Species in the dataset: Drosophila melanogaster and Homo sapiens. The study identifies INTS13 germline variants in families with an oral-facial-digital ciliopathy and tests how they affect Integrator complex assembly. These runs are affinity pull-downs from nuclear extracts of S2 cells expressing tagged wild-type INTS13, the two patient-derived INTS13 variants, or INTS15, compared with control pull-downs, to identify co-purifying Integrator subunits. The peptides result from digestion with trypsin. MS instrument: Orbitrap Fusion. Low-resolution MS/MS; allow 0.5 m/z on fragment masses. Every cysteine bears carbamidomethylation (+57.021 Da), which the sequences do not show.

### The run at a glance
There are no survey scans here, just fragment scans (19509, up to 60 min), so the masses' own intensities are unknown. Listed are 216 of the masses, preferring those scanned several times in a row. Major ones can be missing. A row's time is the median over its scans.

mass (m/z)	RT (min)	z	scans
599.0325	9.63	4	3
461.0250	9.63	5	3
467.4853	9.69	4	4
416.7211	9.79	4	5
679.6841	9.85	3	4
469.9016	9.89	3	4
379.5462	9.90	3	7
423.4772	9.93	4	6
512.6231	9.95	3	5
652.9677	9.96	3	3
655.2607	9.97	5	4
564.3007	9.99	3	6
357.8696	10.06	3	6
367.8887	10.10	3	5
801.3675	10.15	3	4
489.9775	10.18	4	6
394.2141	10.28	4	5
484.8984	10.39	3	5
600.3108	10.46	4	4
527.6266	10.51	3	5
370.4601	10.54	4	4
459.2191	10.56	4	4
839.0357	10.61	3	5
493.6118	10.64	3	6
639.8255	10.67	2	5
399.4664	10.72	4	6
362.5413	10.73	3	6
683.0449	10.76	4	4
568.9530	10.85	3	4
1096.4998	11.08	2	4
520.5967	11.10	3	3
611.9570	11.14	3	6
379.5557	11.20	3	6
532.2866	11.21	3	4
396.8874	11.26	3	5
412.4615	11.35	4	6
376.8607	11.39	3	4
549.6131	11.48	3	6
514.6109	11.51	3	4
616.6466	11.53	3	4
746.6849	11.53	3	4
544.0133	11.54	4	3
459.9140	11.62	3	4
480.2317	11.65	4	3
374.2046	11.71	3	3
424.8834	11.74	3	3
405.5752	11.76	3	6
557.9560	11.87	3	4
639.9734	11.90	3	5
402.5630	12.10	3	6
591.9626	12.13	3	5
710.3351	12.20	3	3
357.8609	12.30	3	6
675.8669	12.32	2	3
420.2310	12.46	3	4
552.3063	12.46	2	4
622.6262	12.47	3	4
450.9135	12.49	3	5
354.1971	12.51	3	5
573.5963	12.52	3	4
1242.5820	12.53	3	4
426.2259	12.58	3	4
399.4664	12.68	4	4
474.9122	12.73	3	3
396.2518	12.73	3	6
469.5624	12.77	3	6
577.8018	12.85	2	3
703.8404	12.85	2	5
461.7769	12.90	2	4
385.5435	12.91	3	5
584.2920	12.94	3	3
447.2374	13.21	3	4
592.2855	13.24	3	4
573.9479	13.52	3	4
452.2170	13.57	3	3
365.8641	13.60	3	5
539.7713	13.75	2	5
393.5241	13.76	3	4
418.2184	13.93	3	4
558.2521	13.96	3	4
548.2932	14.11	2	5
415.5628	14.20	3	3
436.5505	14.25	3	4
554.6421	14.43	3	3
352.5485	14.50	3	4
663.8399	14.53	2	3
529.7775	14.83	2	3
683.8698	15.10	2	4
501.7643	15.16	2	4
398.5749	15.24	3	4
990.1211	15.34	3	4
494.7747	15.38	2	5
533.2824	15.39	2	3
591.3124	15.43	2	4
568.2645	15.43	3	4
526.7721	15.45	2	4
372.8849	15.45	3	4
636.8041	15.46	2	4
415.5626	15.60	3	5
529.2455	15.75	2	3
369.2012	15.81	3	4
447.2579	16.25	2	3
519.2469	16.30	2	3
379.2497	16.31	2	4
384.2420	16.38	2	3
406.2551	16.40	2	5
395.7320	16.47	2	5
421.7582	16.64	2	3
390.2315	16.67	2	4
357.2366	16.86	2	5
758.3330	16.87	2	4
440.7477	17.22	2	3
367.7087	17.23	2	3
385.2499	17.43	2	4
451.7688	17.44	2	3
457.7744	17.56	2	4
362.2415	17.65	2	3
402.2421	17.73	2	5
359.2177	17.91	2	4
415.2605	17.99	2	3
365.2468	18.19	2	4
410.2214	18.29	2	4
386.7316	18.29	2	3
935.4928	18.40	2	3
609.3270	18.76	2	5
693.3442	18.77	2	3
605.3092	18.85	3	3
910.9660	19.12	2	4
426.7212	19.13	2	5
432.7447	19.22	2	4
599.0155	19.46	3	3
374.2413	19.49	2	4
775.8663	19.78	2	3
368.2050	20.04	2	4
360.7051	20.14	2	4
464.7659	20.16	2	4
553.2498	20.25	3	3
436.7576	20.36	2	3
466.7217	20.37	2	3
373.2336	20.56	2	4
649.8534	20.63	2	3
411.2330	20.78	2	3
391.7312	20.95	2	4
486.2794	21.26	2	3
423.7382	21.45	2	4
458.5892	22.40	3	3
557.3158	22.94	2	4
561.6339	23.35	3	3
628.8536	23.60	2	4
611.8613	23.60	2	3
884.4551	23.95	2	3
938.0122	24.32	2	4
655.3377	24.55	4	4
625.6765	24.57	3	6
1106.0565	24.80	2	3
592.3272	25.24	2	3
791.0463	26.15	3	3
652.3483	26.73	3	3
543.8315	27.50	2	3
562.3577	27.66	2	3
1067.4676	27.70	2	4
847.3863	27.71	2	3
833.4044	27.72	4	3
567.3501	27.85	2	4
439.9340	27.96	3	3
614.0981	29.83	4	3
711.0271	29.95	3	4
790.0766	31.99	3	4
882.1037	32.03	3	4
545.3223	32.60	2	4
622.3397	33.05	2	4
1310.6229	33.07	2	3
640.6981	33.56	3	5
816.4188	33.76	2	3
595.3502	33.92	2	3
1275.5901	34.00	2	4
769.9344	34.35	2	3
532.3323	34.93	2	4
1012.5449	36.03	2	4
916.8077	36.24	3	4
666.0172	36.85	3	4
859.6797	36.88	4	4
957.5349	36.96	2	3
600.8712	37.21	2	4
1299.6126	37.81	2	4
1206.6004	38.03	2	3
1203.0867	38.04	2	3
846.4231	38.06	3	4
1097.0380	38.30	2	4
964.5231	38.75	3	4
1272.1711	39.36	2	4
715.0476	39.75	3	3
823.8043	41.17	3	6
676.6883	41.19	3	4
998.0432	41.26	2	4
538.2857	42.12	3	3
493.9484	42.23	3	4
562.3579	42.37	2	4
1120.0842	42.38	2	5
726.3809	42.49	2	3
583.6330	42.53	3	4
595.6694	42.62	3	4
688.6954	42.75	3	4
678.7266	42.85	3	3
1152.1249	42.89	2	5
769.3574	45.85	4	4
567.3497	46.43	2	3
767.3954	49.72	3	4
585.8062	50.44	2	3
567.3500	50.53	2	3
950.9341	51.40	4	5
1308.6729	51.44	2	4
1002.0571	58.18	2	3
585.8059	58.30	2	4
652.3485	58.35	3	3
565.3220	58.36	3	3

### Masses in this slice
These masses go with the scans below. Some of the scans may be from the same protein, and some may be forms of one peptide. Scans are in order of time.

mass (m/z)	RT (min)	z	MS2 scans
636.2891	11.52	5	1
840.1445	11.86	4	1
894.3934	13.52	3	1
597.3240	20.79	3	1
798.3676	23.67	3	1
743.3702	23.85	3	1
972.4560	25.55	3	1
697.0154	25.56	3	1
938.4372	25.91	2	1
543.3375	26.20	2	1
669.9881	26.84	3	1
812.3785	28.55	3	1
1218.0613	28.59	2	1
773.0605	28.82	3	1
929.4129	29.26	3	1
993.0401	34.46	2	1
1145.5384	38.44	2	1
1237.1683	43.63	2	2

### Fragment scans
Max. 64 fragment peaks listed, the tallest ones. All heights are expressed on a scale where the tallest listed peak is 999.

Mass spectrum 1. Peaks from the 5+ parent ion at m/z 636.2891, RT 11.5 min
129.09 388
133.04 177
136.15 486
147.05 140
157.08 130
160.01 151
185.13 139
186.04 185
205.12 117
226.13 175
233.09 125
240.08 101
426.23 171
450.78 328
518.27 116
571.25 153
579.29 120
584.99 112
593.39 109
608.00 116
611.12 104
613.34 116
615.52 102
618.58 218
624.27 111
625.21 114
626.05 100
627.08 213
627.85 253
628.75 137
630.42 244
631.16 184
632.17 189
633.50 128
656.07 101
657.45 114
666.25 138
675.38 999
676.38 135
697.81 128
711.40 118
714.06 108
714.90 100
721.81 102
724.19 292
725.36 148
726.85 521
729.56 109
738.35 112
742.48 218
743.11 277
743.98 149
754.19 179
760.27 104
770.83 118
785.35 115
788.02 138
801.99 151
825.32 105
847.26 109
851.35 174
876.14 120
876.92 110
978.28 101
Candidate sequences: {"MTADKDTQSPSTYCQNPQYHVHQQNAK": 0.90}
Protein: Eukaryotic translation initiation factor 4E transporter (4E-T, Q8IH18, Drosophila melanogaster)
Labelled peaks:
  147.05 y1
  675.38 y11^2
  233.09 b2
  978.28 b9
  714.06 b13^2
  129.09 y1-H2O
  571.25 y5-NH3
  205.12 a2
  136.15 immonium Y

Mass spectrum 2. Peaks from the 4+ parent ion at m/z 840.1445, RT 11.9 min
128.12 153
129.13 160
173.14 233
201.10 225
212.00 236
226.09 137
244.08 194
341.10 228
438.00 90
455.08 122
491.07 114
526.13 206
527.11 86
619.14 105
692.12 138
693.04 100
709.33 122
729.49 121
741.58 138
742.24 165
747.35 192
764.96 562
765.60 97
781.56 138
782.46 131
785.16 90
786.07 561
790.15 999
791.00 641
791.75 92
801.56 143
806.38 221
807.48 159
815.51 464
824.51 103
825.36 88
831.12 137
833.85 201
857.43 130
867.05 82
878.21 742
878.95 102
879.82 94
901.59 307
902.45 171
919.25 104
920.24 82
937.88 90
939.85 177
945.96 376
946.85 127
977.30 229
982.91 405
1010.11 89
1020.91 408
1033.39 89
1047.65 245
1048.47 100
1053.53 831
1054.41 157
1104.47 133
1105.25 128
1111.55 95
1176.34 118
Candidate sequences: {"VTPNENAPEGENSKPQHPQQAANLNNSCSPK": 0.99}
Protein: Uncharacterized protein CG5098 (CG5098, Q6AWG9, Drosophila melanogaster)
Labelled peaks:
  244.08 y2
  491.07 y4
  692.12 y6
  806.38 y7
  919.25 y8
  1033.39 y9
  1104.47 y10
  764.96 y14^2
  833.85 y15^2
  945.96 y17^2
  1053.53 y19^2
  878.21 y24^3
  939.85 y26^3
  982.91 y27^3
  1020.91 y28^3
  201.10 b2
  129.13 y1-H2O
  226.09 y2-H2O
  709.33 b7-NH3
  173.14 a2
  1010.11 y18^2 or b28^3

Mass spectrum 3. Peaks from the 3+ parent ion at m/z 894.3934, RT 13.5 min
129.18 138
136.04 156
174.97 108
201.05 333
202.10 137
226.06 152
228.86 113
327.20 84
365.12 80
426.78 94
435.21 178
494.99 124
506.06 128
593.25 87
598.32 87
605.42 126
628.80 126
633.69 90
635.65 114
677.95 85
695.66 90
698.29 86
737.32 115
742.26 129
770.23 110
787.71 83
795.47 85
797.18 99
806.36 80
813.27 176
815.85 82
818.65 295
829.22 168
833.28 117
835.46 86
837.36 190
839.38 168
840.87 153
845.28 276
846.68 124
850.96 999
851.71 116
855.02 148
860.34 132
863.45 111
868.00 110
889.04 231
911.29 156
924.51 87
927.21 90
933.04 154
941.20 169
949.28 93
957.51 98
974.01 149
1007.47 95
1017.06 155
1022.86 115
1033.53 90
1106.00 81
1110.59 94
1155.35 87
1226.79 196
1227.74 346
Candidate sequences: {"MPPQQSDYNSYNSNNAQHVASNSK": 0.90}
Protein: RNA polymerase II elongation factor Ell (Ell, Q9VW51, Drosophila melanogaster)
Labelled peaks:
  435.21 y4
  506.06 y5
  605.42 y6
  742.26 y7
  941.20 y9
  628.80 y12^2
  868.00 y16^2
  949.28 y17^2
  850.96 y23^3
  228.86 b2
  201.05 a2
  136.04 immonium Y

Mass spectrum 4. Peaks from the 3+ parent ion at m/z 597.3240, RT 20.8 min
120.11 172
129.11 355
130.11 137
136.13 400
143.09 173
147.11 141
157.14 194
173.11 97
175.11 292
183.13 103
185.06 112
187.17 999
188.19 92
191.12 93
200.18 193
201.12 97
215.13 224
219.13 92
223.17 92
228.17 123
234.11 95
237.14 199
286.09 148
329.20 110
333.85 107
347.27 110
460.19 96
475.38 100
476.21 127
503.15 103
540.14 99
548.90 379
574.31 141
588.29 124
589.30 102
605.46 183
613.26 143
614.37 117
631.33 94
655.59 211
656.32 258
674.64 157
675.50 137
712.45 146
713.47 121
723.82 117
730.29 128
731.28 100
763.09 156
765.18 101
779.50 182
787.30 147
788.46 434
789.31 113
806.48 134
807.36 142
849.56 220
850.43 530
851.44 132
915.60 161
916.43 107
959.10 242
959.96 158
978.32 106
Candidate sequences: {"TINLSNIANHVHLESK": 0.99}
Protein: Eukaryotic translation initiation factor 4E transporter (4E-T, Q8IH18, Drosophila melanogaster)
Labelled peaks:
  147.11 y1
  234.11 y2
  476.21 y4
  613.26 y5
  712.45 y6
  849.56 y7
  574.31 y10^2
  631.33 y11^2
  788.46 y14^2
  215.13 b2
  329.20 b3
  540.14 b10^2
  548.90 b15^3
  129.11 y1-H2O
  187.17 a2

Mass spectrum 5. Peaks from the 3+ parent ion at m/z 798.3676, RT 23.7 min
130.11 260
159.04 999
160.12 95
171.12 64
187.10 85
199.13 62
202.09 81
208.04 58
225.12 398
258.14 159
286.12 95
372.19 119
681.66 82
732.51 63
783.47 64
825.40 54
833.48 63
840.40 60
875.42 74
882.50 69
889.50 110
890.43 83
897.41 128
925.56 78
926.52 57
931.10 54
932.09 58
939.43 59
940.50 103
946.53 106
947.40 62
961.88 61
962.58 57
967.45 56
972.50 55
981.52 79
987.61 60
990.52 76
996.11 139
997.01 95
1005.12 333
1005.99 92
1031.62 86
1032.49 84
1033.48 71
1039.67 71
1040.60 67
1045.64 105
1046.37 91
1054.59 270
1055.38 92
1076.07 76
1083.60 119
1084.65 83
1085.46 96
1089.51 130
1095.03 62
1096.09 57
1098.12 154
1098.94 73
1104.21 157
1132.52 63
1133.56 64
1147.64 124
Candidate sequences: {"ESWPGMGSGEAPTPLQPPEEVTP": 0.55}
Protein: Kinesin-like protein KIF1C (KIF1C, O43896, Homo sapiens), if the peptide is right
Labelled peaks:
  202.09 b3^2
  889.50 b9
  1039.67 b20^2
  1089.51 b11 or y10-NH3
  159.04 immonium W

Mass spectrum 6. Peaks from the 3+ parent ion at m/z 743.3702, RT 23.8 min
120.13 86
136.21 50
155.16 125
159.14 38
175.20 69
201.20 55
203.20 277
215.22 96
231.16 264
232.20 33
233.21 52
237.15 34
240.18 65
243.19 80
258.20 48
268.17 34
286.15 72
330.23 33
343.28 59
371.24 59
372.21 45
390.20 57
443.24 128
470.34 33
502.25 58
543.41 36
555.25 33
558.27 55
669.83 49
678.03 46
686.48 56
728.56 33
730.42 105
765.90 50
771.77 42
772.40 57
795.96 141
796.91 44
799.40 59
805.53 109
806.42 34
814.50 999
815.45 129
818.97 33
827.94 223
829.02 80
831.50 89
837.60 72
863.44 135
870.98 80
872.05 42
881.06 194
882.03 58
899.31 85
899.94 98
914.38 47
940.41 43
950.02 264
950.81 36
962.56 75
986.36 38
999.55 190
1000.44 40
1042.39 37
Candidate sequences: {"VMVTGLPASGSWQDLKDHMR": 0.99}
Protein: LD40489p (SF2, Q9V3W7, Drosophila melanogaster)
Labelled peaks:
  175.20 y1
  443.24 y3
  558.27 y4
  686.48 y5
  799.40 y6
  914.38 y7
  1042.39 y8
  730.42 y12^2
  765.90 y13^2
  814.50 y14^2
  870.98 y15^2
  899.31 y16^2
  950.02 y17^2
  999.55 y18^2
  231.16 b2
  330.23 b3
  805.53 y14-H2O^2
  470.34 b5-H2O
  203.20 a2
  159.14 immonium W

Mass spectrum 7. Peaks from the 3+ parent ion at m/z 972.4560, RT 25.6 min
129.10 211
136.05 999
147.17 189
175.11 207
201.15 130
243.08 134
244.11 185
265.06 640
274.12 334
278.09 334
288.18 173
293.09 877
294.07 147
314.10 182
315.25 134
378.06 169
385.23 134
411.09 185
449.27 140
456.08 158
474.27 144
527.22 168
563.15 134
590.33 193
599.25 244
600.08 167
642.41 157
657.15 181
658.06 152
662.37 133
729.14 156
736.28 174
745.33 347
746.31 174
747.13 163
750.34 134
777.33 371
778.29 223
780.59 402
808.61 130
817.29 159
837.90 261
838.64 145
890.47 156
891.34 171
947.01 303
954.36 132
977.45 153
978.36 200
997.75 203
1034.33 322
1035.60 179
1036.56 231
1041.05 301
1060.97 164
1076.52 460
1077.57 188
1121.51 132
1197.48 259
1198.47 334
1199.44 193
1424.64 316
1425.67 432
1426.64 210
Candidate sequences: {"YGGGAASSLASTFAN(+0.98)GISQGYHNLSGSSPR": 0.85}
Protein: RNA polymerase II elongation factor Ell (Ell, Q9VW51, Drosophila melanogaster)
Labelled peaks:
  175.11 y1
  590.33 y6
  954.36 y9
  780.59 y15^2
  837.90 y16^2
  947.01 y18^2
  997.75 y19^2
  1041.05 y20^2
  1076.52 y21^2
  278.09 b3
  449.27 a6
  817.29 y8 or b10-H2O
  136.05 immonium Y

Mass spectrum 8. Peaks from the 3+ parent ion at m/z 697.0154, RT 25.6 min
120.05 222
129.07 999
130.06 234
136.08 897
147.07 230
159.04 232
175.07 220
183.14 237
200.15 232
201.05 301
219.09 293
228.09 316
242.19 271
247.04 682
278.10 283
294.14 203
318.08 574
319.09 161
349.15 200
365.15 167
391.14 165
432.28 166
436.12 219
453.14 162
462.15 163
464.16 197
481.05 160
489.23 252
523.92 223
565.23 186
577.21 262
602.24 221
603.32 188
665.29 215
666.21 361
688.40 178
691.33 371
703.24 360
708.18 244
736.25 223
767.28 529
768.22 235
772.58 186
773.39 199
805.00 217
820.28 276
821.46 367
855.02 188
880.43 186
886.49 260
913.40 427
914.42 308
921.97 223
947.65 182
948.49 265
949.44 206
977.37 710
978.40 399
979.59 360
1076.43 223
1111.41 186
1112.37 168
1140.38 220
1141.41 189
Candidate sequences: {"MDAYNIIKYPLTTEAAM(+15.99)K": 0.99}
Protein: IP17216p (RpL23a, A1A6X4, Drosophila melanogaster)
Labelled peaks:
  147.07 y1
  294.14 y2
  365.15 y3
  183.14 y3^2
  436.12 y4
  565.23 y5
  666.21 y6
  767.28 y7
  880.43 y8
  977.37 y9
  489.23 y9^2
  1140.38 y10
  805.00 y14^2
  886.49 y15^2
  921.97 y16^2
  247.04 b2
  318.08 b3
  481.05 b4
  708.18 b6
  821.46 b7
  129.07 y1-H2O
  577.21 b5-H2O
  703.24 b12-H2O^2
  453.14 a4
  219.09 a2 or y4^2
  136.08 immonium Y
  768.22 y7 iso1
  978.40 y9 iso1
  1141.41 y10 iso1

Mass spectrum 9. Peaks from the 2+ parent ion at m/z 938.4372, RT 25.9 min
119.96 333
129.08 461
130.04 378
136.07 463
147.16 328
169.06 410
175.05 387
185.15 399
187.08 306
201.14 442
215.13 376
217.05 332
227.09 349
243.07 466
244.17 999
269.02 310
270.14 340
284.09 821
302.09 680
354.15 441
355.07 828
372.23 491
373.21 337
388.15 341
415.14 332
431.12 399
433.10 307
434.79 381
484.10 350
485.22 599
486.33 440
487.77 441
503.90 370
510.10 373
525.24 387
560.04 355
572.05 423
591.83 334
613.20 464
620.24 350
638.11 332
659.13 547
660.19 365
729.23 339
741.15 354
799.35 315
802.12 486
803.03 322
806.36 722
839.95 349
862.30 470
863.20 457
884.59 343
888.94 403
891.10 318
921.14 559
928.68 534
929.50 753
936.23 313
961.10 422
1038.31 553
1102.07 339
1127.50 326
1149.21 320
Candidate sequences: {"TSLEYDETMFSTVQPK": 0.99}
Protein: RNA polymerase II elongation factor Ell (Ell, Q9VW51, Drosophila melanogaster)
Labelled peaks:
  147.16 y1
  244.17 y2
  372.23 y3
  659.13 y6
  806.36 y7
  1038.31 y9
  302.09 b3
  431.12 b4
  129.08 y1-H2O
  354.15 y3-H2O
  284.09 b3-H2O
  929.50 precursor-H2O^2
  119.96 immonium F
  136.07 immonium Y

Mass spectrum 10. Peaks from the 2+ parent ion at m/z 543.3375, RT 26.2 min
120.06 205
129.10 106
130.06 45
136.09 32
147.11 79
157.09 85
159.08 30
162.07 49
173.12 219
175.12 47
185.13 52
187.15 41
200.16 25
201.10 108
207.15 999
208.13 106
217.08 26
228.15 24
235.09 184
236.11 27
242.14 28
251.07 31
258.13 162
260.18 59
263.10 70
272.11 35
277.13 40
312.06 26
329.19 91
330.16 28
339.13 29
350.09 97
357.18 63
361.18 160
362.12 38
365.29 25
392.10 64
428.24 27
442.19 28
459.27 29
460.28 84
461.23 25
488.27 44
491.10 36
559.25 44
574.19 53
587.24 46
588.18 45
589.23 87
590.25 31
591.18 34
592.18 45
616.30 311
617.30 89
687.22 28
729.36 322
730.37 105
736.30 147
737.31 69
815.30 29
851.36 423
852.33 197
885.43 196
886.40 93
Candidate sequences: {"SLGVLGAVTLR": 0.99}
Protein: RNA polymerase II elongation factor Ell (Ell, Q9VW51, Drosophila melanogaster)
Labelled peaks:
  175.12 y1
  488.27 y4
  559.25 y5
  616.30 y6
  729.36 y7
  885.43 y9
  201.10 b2
  258.13 b3
  357.18 b4
  157.09 y1-H2O
  339.13 b4-H2O
  173.12 a2
  329.19 a4
  442.19 a5
  617.30 y6 iso1
  730.37 y7 iso1
  886.40 y9 iso1

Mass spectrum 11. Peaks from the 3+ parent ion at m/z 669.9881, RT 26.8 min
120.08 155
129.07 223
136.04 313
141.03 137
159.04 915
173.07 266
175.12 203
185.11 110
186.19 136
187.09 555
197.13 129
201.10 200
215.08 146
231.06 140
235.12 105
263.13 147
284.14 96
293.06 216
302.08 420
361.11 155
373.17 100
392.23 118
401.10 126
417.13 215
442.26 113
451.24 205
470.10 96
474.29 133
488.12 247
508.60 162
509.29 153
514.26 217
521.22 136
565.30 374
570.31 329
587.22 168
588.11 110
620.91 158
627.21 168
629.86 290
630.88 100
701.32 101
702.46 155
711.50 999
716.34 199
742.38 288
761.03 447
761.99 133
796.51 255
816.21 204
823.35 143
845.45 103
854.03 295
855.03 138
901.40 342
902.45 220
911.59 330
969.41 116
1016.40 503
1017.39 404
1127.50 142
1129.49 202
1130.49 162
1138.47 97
Candidate sequences: {"DADDAVYELN(+0.98)GKELLGER": 0.98}
Protein: Serine-arginine protein 55 (B52, P26686, Drosophila melanogaster)
Labelled peaks:
  175.12 y1
  361.11 y3
  474.29 y4
  716.34 y6
  901.40 y8
  451.24 y8^2
  1016.40 y9
  508.60 y9^2
  1129.49 y10
  565.30 y10^2
  629.86 y11^2
  761.03 y13^2
  796.51 y14^2
  854.03 y15^2
  911.59 y16^2
  187.09 b2
  302.08 b3
  417.13 b4
  488.12 b5
  587.22 b6
  620.91 y11-H2O^2
  284.14 b3-H2O
  470.10 b5-H2O
  159.04 a2
  702.46 b13-H2O^2 or y12-H2O^2
  711.50 y12^2 or b13^2
  136.04 immonium Y
  902.45 y8 iso1
  1017.39 y9 iso1
  1130.49 y10 iso1

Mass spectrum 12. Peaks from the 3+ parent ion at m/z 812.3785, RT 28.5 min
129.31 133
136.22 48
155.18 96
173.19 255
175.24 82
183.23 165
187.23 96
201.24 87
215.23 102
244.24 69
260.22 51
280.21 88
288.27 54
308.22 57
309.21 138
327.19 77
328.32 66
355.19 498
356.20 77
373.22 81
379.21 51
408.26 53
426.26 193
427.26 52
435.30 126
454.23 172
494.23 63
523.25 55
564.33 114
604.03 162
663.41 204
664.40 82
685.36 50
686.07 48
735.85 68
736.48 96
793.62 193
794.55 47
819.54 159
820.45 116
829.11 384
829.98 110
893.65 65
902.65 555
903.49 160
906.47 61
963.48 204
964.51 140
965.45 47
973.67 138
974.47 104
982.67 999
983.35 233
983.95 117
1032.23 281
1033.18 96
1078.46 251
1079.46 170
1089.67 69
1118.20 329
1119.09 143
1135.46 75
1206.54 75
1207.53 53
Candidate sequences: {"EAGDVCFADTYKDGSGVVEFLR": 0.99}
Protein: LD40489p (SF2, Q9V3W7, Drosophila melanogaster)
Labelled peaks:
  175.24 y1
  288.27 y2
  435.30 y3
  564.33 y4
  663.41 y5
  819.54 y7
  906.47 y8
  963.48 y9
  1078.46 y10
  1206.54 y11
  604.03 y11^2
  685.36 y12^2
  735.85 y13^2
  793.62 y14^2
  829.11 y15^2
  902.65 y16^2
  982.67 y17^2
  1032.23 y18^2
  1089.67 y19^2
  1118.20 y20^2
  201.24 b2
  373.22 b4
  187.23 b4^2
  893.65 y16-H2O^2
  973.67 y17-H2O^2
  355.19 b4-H2O
  454.23 b5-H2O
  173.19 a2
  136.22 immonium Y
  356.20 b4-H2O iso1
  664.40 y5 iso1
  964.51 y9 iso1
  1079.46 y10 iso1
  1207.53 y11 iso1

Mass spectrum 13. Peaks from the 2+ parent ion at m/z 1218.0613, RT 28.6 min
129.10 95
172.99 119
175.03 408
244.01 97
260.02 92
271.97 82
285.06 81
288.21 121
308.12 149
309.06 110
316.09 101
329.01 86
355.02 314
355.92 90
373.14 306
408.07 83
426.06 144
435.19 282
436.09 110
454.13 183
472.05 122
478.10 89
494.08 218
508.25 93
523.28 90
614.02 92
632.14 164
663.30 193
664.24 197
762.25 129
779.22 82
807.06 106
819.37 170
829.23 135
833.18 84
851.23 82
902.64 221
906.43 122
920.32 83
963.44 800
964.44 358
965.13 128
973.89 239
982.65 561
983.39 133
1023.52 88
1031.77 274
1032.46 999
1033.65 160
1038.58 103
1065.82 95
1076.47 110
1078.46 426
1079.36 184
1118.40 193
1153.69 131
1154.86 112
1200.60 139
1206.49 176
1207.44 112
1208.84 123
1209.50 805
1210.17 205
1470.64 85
Same neutral mass as scan 12, at another charge and at about the same time. The peaks in common include that scan's y7, y8, y9, y10, y11, y16^2, y17^2 and y18^2.
Candidate sequences: {"EAGDVCFADTYKDGSGVVEFLR": 0.99}
Protein: LD40489p (SF2, Q9V3W7, Drosophila melanogaster)
Labelled peaks:
  175.03 y1
  288.21 y2
  435.19 y3
  663.30 y5
  762.25 y6
  819.37 y7
  906.43 y8
  963.44 y9
  1078.46 y10
  1206.49 y11
  1470.64 y13
  902.64 y16^2
  982.65 y17^2
  1032.46 y18^2
  1153.69 y21^2
  373.14 b4
  472.05 b5
  632.14 b6
  779.22 b7
  355.02 b4-H2O
  454.13 b5-H2O
  172.99 a2
  1208.84 precursor-H2O^2
  355.92 b4-H2O iso1
  436.09 y3 iso1
  964.44 y9 iso1
  1079.36 y10 iso1
  1207.44 y11 iso1

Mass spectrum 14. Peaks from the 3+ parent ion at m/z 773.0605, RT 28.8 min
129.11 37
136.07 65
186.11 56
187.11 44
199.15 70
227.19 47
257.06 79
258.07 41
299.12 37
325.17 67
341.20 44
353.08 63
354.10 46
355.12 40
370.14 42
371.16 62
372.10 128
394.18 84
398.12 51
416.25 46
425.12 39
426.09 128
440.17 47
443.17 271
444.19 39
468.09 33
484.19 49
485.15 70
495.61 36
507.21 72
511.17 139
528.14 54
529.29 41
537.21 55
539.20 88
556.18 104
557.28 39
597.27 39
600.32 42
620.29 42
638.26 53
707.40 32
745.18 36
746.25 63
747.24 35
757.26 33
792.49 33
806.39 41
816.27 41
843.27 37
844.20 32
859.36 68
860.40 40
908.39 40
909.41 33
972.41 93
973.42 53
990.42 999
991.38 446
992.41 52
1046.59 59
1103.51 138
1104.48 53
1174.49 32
Candidate sequences: {"SREELMLIANGMENEALLQR": 0.99}
Protein: Rab11 interacting protein, isoform A (Rip11, Q9VWS3, Drosophila melanogaster)
Labelled peaks:
  416.25 y3
  600.32 y5
  1103.51 y9
  908.39 y16^2
  746.25 b6
  398.12 y3-H2O
  511.17 y4-H2O
  484.19 b4-H2O
  485.15 b4-NH3
  597.27 b5-H2O
  972.41 y8 or b8
  747.24 b6 iso1
  1104.48 y9 iso1

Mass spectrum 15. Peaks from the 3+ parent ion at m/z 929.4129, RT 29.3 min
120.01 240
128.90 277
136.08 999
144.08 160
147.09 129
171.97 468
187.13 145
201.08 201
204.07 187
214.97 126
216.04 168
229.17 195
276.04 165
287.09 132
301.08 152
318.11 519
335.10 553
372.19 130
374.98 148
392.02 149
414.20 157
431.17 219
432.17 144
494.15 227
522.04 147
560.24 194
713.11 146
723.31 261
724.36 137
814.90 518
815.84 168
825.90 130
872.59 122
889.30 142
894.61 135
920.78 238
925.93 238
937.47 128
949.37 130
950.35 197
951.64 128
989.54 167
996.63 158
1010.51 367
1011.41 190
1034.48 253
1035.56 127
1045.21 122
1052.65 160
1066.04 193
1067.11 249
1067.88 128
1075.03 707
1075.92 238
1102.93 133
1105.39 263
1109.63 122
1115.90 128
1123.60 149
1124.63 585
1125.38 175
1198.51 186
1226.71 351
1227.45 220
Candidate sequences: {"NGYGFVEFEDYRDADDAVYELNGK": 0.99}
Protein: Serine-arginine protein 55 (B52, P26686, Drosophila melanogaster)
Labelled peaks:
  147.09 y1
  204.07 y2
  318.11 y3
  431.17 y4
  216.04 y4^2
  560.24 y5
  723.31 y6
  1123.60 y10
  814.90 y14^2
  1010.51 y17^2
  1075.03 y18^2
  1124.63 y19^2
  1198.51 y20^2
  1226.71 y21^2
  171.97 b2
  335.10 b3
  392.02 b4
  301.08 y3-NH3
  414.20 y4-NH3
  1066.04 y18-H2O^2
  144.08 a2
  872.59 y15^2 or y22^3
  120.01 immonium F
  136.08 immonium Y
  724.36 y6 iso1

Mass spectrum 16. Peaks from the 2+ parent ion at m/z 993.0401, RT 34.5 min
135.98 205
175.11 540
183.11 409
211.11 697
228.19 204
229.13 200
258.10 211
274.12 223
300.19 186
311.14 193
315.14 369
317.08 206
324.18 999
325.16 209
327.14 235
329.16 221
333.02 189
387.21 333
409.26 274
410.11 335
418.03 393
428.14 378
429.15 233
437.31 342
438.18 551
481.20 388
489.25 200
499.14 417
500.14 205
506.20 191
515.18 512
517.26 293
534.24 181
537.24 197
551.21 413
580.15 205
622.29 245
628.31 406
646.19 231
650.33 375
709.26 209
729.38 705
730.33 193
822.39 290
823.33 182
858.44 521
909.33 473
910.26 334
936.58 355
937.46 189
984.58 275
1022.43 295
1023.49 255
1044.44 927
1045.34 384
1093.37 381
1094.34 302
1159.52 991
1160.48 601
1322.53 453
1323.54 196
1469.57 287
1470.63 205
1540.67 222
Candidate sequences: {"LPLLNVNQALSLEEFER": 0.99}
Protein: Eukaryotic translation initiation factor 4E transporter (4E-T, Q8IH18, Drosophila melanogaster)
Labelled peaks:
  175.11 y1
  580.15 y4
  709.26 y5
  822.39 y6
  909.33 y7
  1022.43 y8
  1093.37 y9
  936.58 y16^2
  211.11 b2
  324.18 b3
  437.31 b4
  551.21 b5
  650.33 b6
  534.24 b5-NH3
  183.11 a2
  409.26 a4
  622.29 a6
  823.33 y6 iso1
  910.26 y7 iso1
  1094.34 y9 iso1

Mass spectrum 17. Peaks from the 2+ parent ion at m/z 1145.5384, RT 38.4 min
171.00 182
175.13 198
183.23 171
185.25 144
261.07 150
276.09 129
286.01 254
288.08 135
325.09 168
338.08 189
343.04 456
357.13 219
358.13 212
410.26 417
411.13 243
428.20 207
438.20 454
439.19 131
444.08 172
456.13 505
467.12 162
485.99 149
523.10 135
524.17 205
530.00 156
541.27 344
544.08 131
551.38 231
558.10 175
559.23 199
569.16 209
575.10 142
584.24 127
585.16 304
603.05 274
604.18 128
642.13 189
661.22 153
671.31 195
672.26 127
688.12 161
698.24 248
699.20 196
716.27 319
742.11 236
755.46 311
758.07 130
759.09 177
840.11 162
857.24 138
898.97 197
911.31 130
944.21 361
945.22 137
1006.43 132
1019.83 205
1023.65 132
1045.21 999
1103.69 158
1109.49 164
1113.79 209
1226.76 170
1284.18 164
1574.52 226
Candidate sequences: {"LGLGDLFGPYLVTSDCDEYR": 0.99}
Protein: Uncharacterized protein CG5098 (CG5098, Q6AWG9, Drosophila melanogaster)
Labelled peaks:
  338.08 y2
  467.12 y3
  742.11 y5
  857.24 y6
  944.21 y7
  1045.21 y8
  1574.52 y13
  171.00 b2
  456.13 b5
  569.16 b6
  716.27 b7
  840.11 y6-NH3
  438.20 b5-H2O
  698.24 b7-H2O
  428.20 a5
  541.27 a6
  439.19 b5-H2O iso1
  945.22 y7 iso1

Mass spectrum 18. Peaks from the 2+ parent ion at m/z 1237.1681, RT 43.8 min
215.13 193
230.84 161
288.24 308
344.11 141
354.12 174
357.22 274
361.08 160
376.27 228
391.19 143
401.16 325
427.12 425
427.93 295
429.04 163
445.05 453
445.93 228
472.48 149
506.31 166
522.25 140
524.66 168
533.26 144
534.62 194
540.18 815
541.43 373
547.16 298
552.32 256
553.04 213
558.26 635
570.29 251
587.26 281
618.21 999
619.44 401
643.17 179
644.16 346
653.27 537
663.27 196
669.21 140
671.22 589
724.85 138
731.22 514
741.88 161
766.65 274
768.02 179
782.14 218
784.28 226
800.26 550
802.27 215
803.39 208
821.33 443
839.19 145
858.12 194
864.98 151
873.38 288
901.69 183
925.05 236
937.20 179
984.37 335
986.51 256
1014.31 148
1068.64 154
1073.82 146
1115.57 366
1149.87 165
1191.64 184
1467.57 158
Candidate sequences: {"TLTEILLETTNEEIAAIAGETLK": 0.99}
Protein: Uncharacterized protein, isoform B (CG18546, Q86B99, Drosophila melanogaster)
Labelled peaks:
  361.08 y3
  547.16 y5
  618.21 y6
  731.22 y7
  802.27 y8
  873.38 y9
  986.51 y10
  215.13 b2
  445.05 b4
  558.26 b5
  671.22 b6
  784.28 b7
  1014.31 b9
  344.11 y3-NH3
  427.12 b4-H2O
  540.18 b5-H2O
  653.27 b6-H2O
  288.24 a3
  643.17 a6
  1115.57 y11 or b10

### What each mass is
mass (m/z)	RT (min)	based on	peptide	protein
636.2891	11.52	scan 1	MTADKDTQSPSTYCQNPQYHVHQQNAK	4E-T
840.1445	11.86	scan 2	VTPNENAPEGENSKPQHPQQAANLNNSCSPK	CG5098
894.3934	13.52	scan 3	MPPQQSDYNSYNSNNAQHVASNSK	Ell
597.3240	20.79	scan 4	TINLSNIANHVHLESK	4E-T
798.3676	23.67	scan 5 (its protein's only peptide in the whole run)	ESWPGMGSGEAPTPLQPPEEVTP (uncertain)	KIF1C, if the peptide is right (rests on one peptide)
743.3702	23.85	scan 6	VMVTGLPASGSWQDLKDHMR	SF2
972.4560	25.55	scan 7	YGGGAASSLASTFAN(+0.98)GISQGYHNLSGSSPR	Ell
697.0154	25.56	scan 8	MDAYNIIKYPLTTEAAM(+15.99)K	RpL23a
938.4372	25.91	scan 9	TSLEYDETMFSTVQPK	Ell
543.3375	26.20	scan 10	SLGVLGAVTLR	Ell
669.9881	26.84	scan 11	DADDAVYELN(+0.98)GKELLGER	B52
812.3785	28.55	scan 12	EAGDVCFADTYKDGSGVVEFLR	SF2
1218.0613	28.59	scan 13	EAGDVCFADTYKDGSGVVEFLR	SF2
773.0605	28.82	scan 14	SREELMLIANGMENEALLQR	Rip11
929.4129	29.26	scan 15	NGYGFVEFEDYRDADDAVYELNGK	B52
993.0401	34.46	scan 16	LPLLNVNQALSLEEFER	4E-T
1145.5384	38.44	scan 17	LGLGDLFGPYLVTSDCDEYR	CG5098
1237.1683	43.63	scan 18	TLTEILLETTNEEIAAIAGETLK	Uncharacterized protein, isoform B (Q86B99)

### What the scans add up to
- Scans 1, 4 and 16: 3 peptides of Eukaryotic translation initiation factor 4E transporter (4E-T, Q8IH18, Drosophila melanogaster). These scans cover residues 569-584, 730-756 and 983-999 of its 1010 residues.
- Scans 2 and 17: 2 peptides of Uncharacterized protein CG5098 (CG5098, Q6AWG9, Drosophila melanogaster). These scans cover residues 421-451 and 992-1011 of its 1238 residues.
- Scans 3, 7, 9 and 10: 4 peptides of RNA polymerase II elongation factor Ell (Ell, Q9VW51, Drosophila melanogaster). These scans cover residues 130-140, 291-320, 511-526 and 701-724 of its 1059 residues.
- Scans 6, 12 and 13: 2 peptides of LD40489p (SF2, Q9V3W7, Drosophila melanogaster). These scans cover residues 117-158 of its 255 residues.
- Scans 11 and 15: 2 peptides of Serine-arginine protein 55 (B52, P26686, Drosophila melanogaster). These scans cover residues 37-66 of its 376 residues.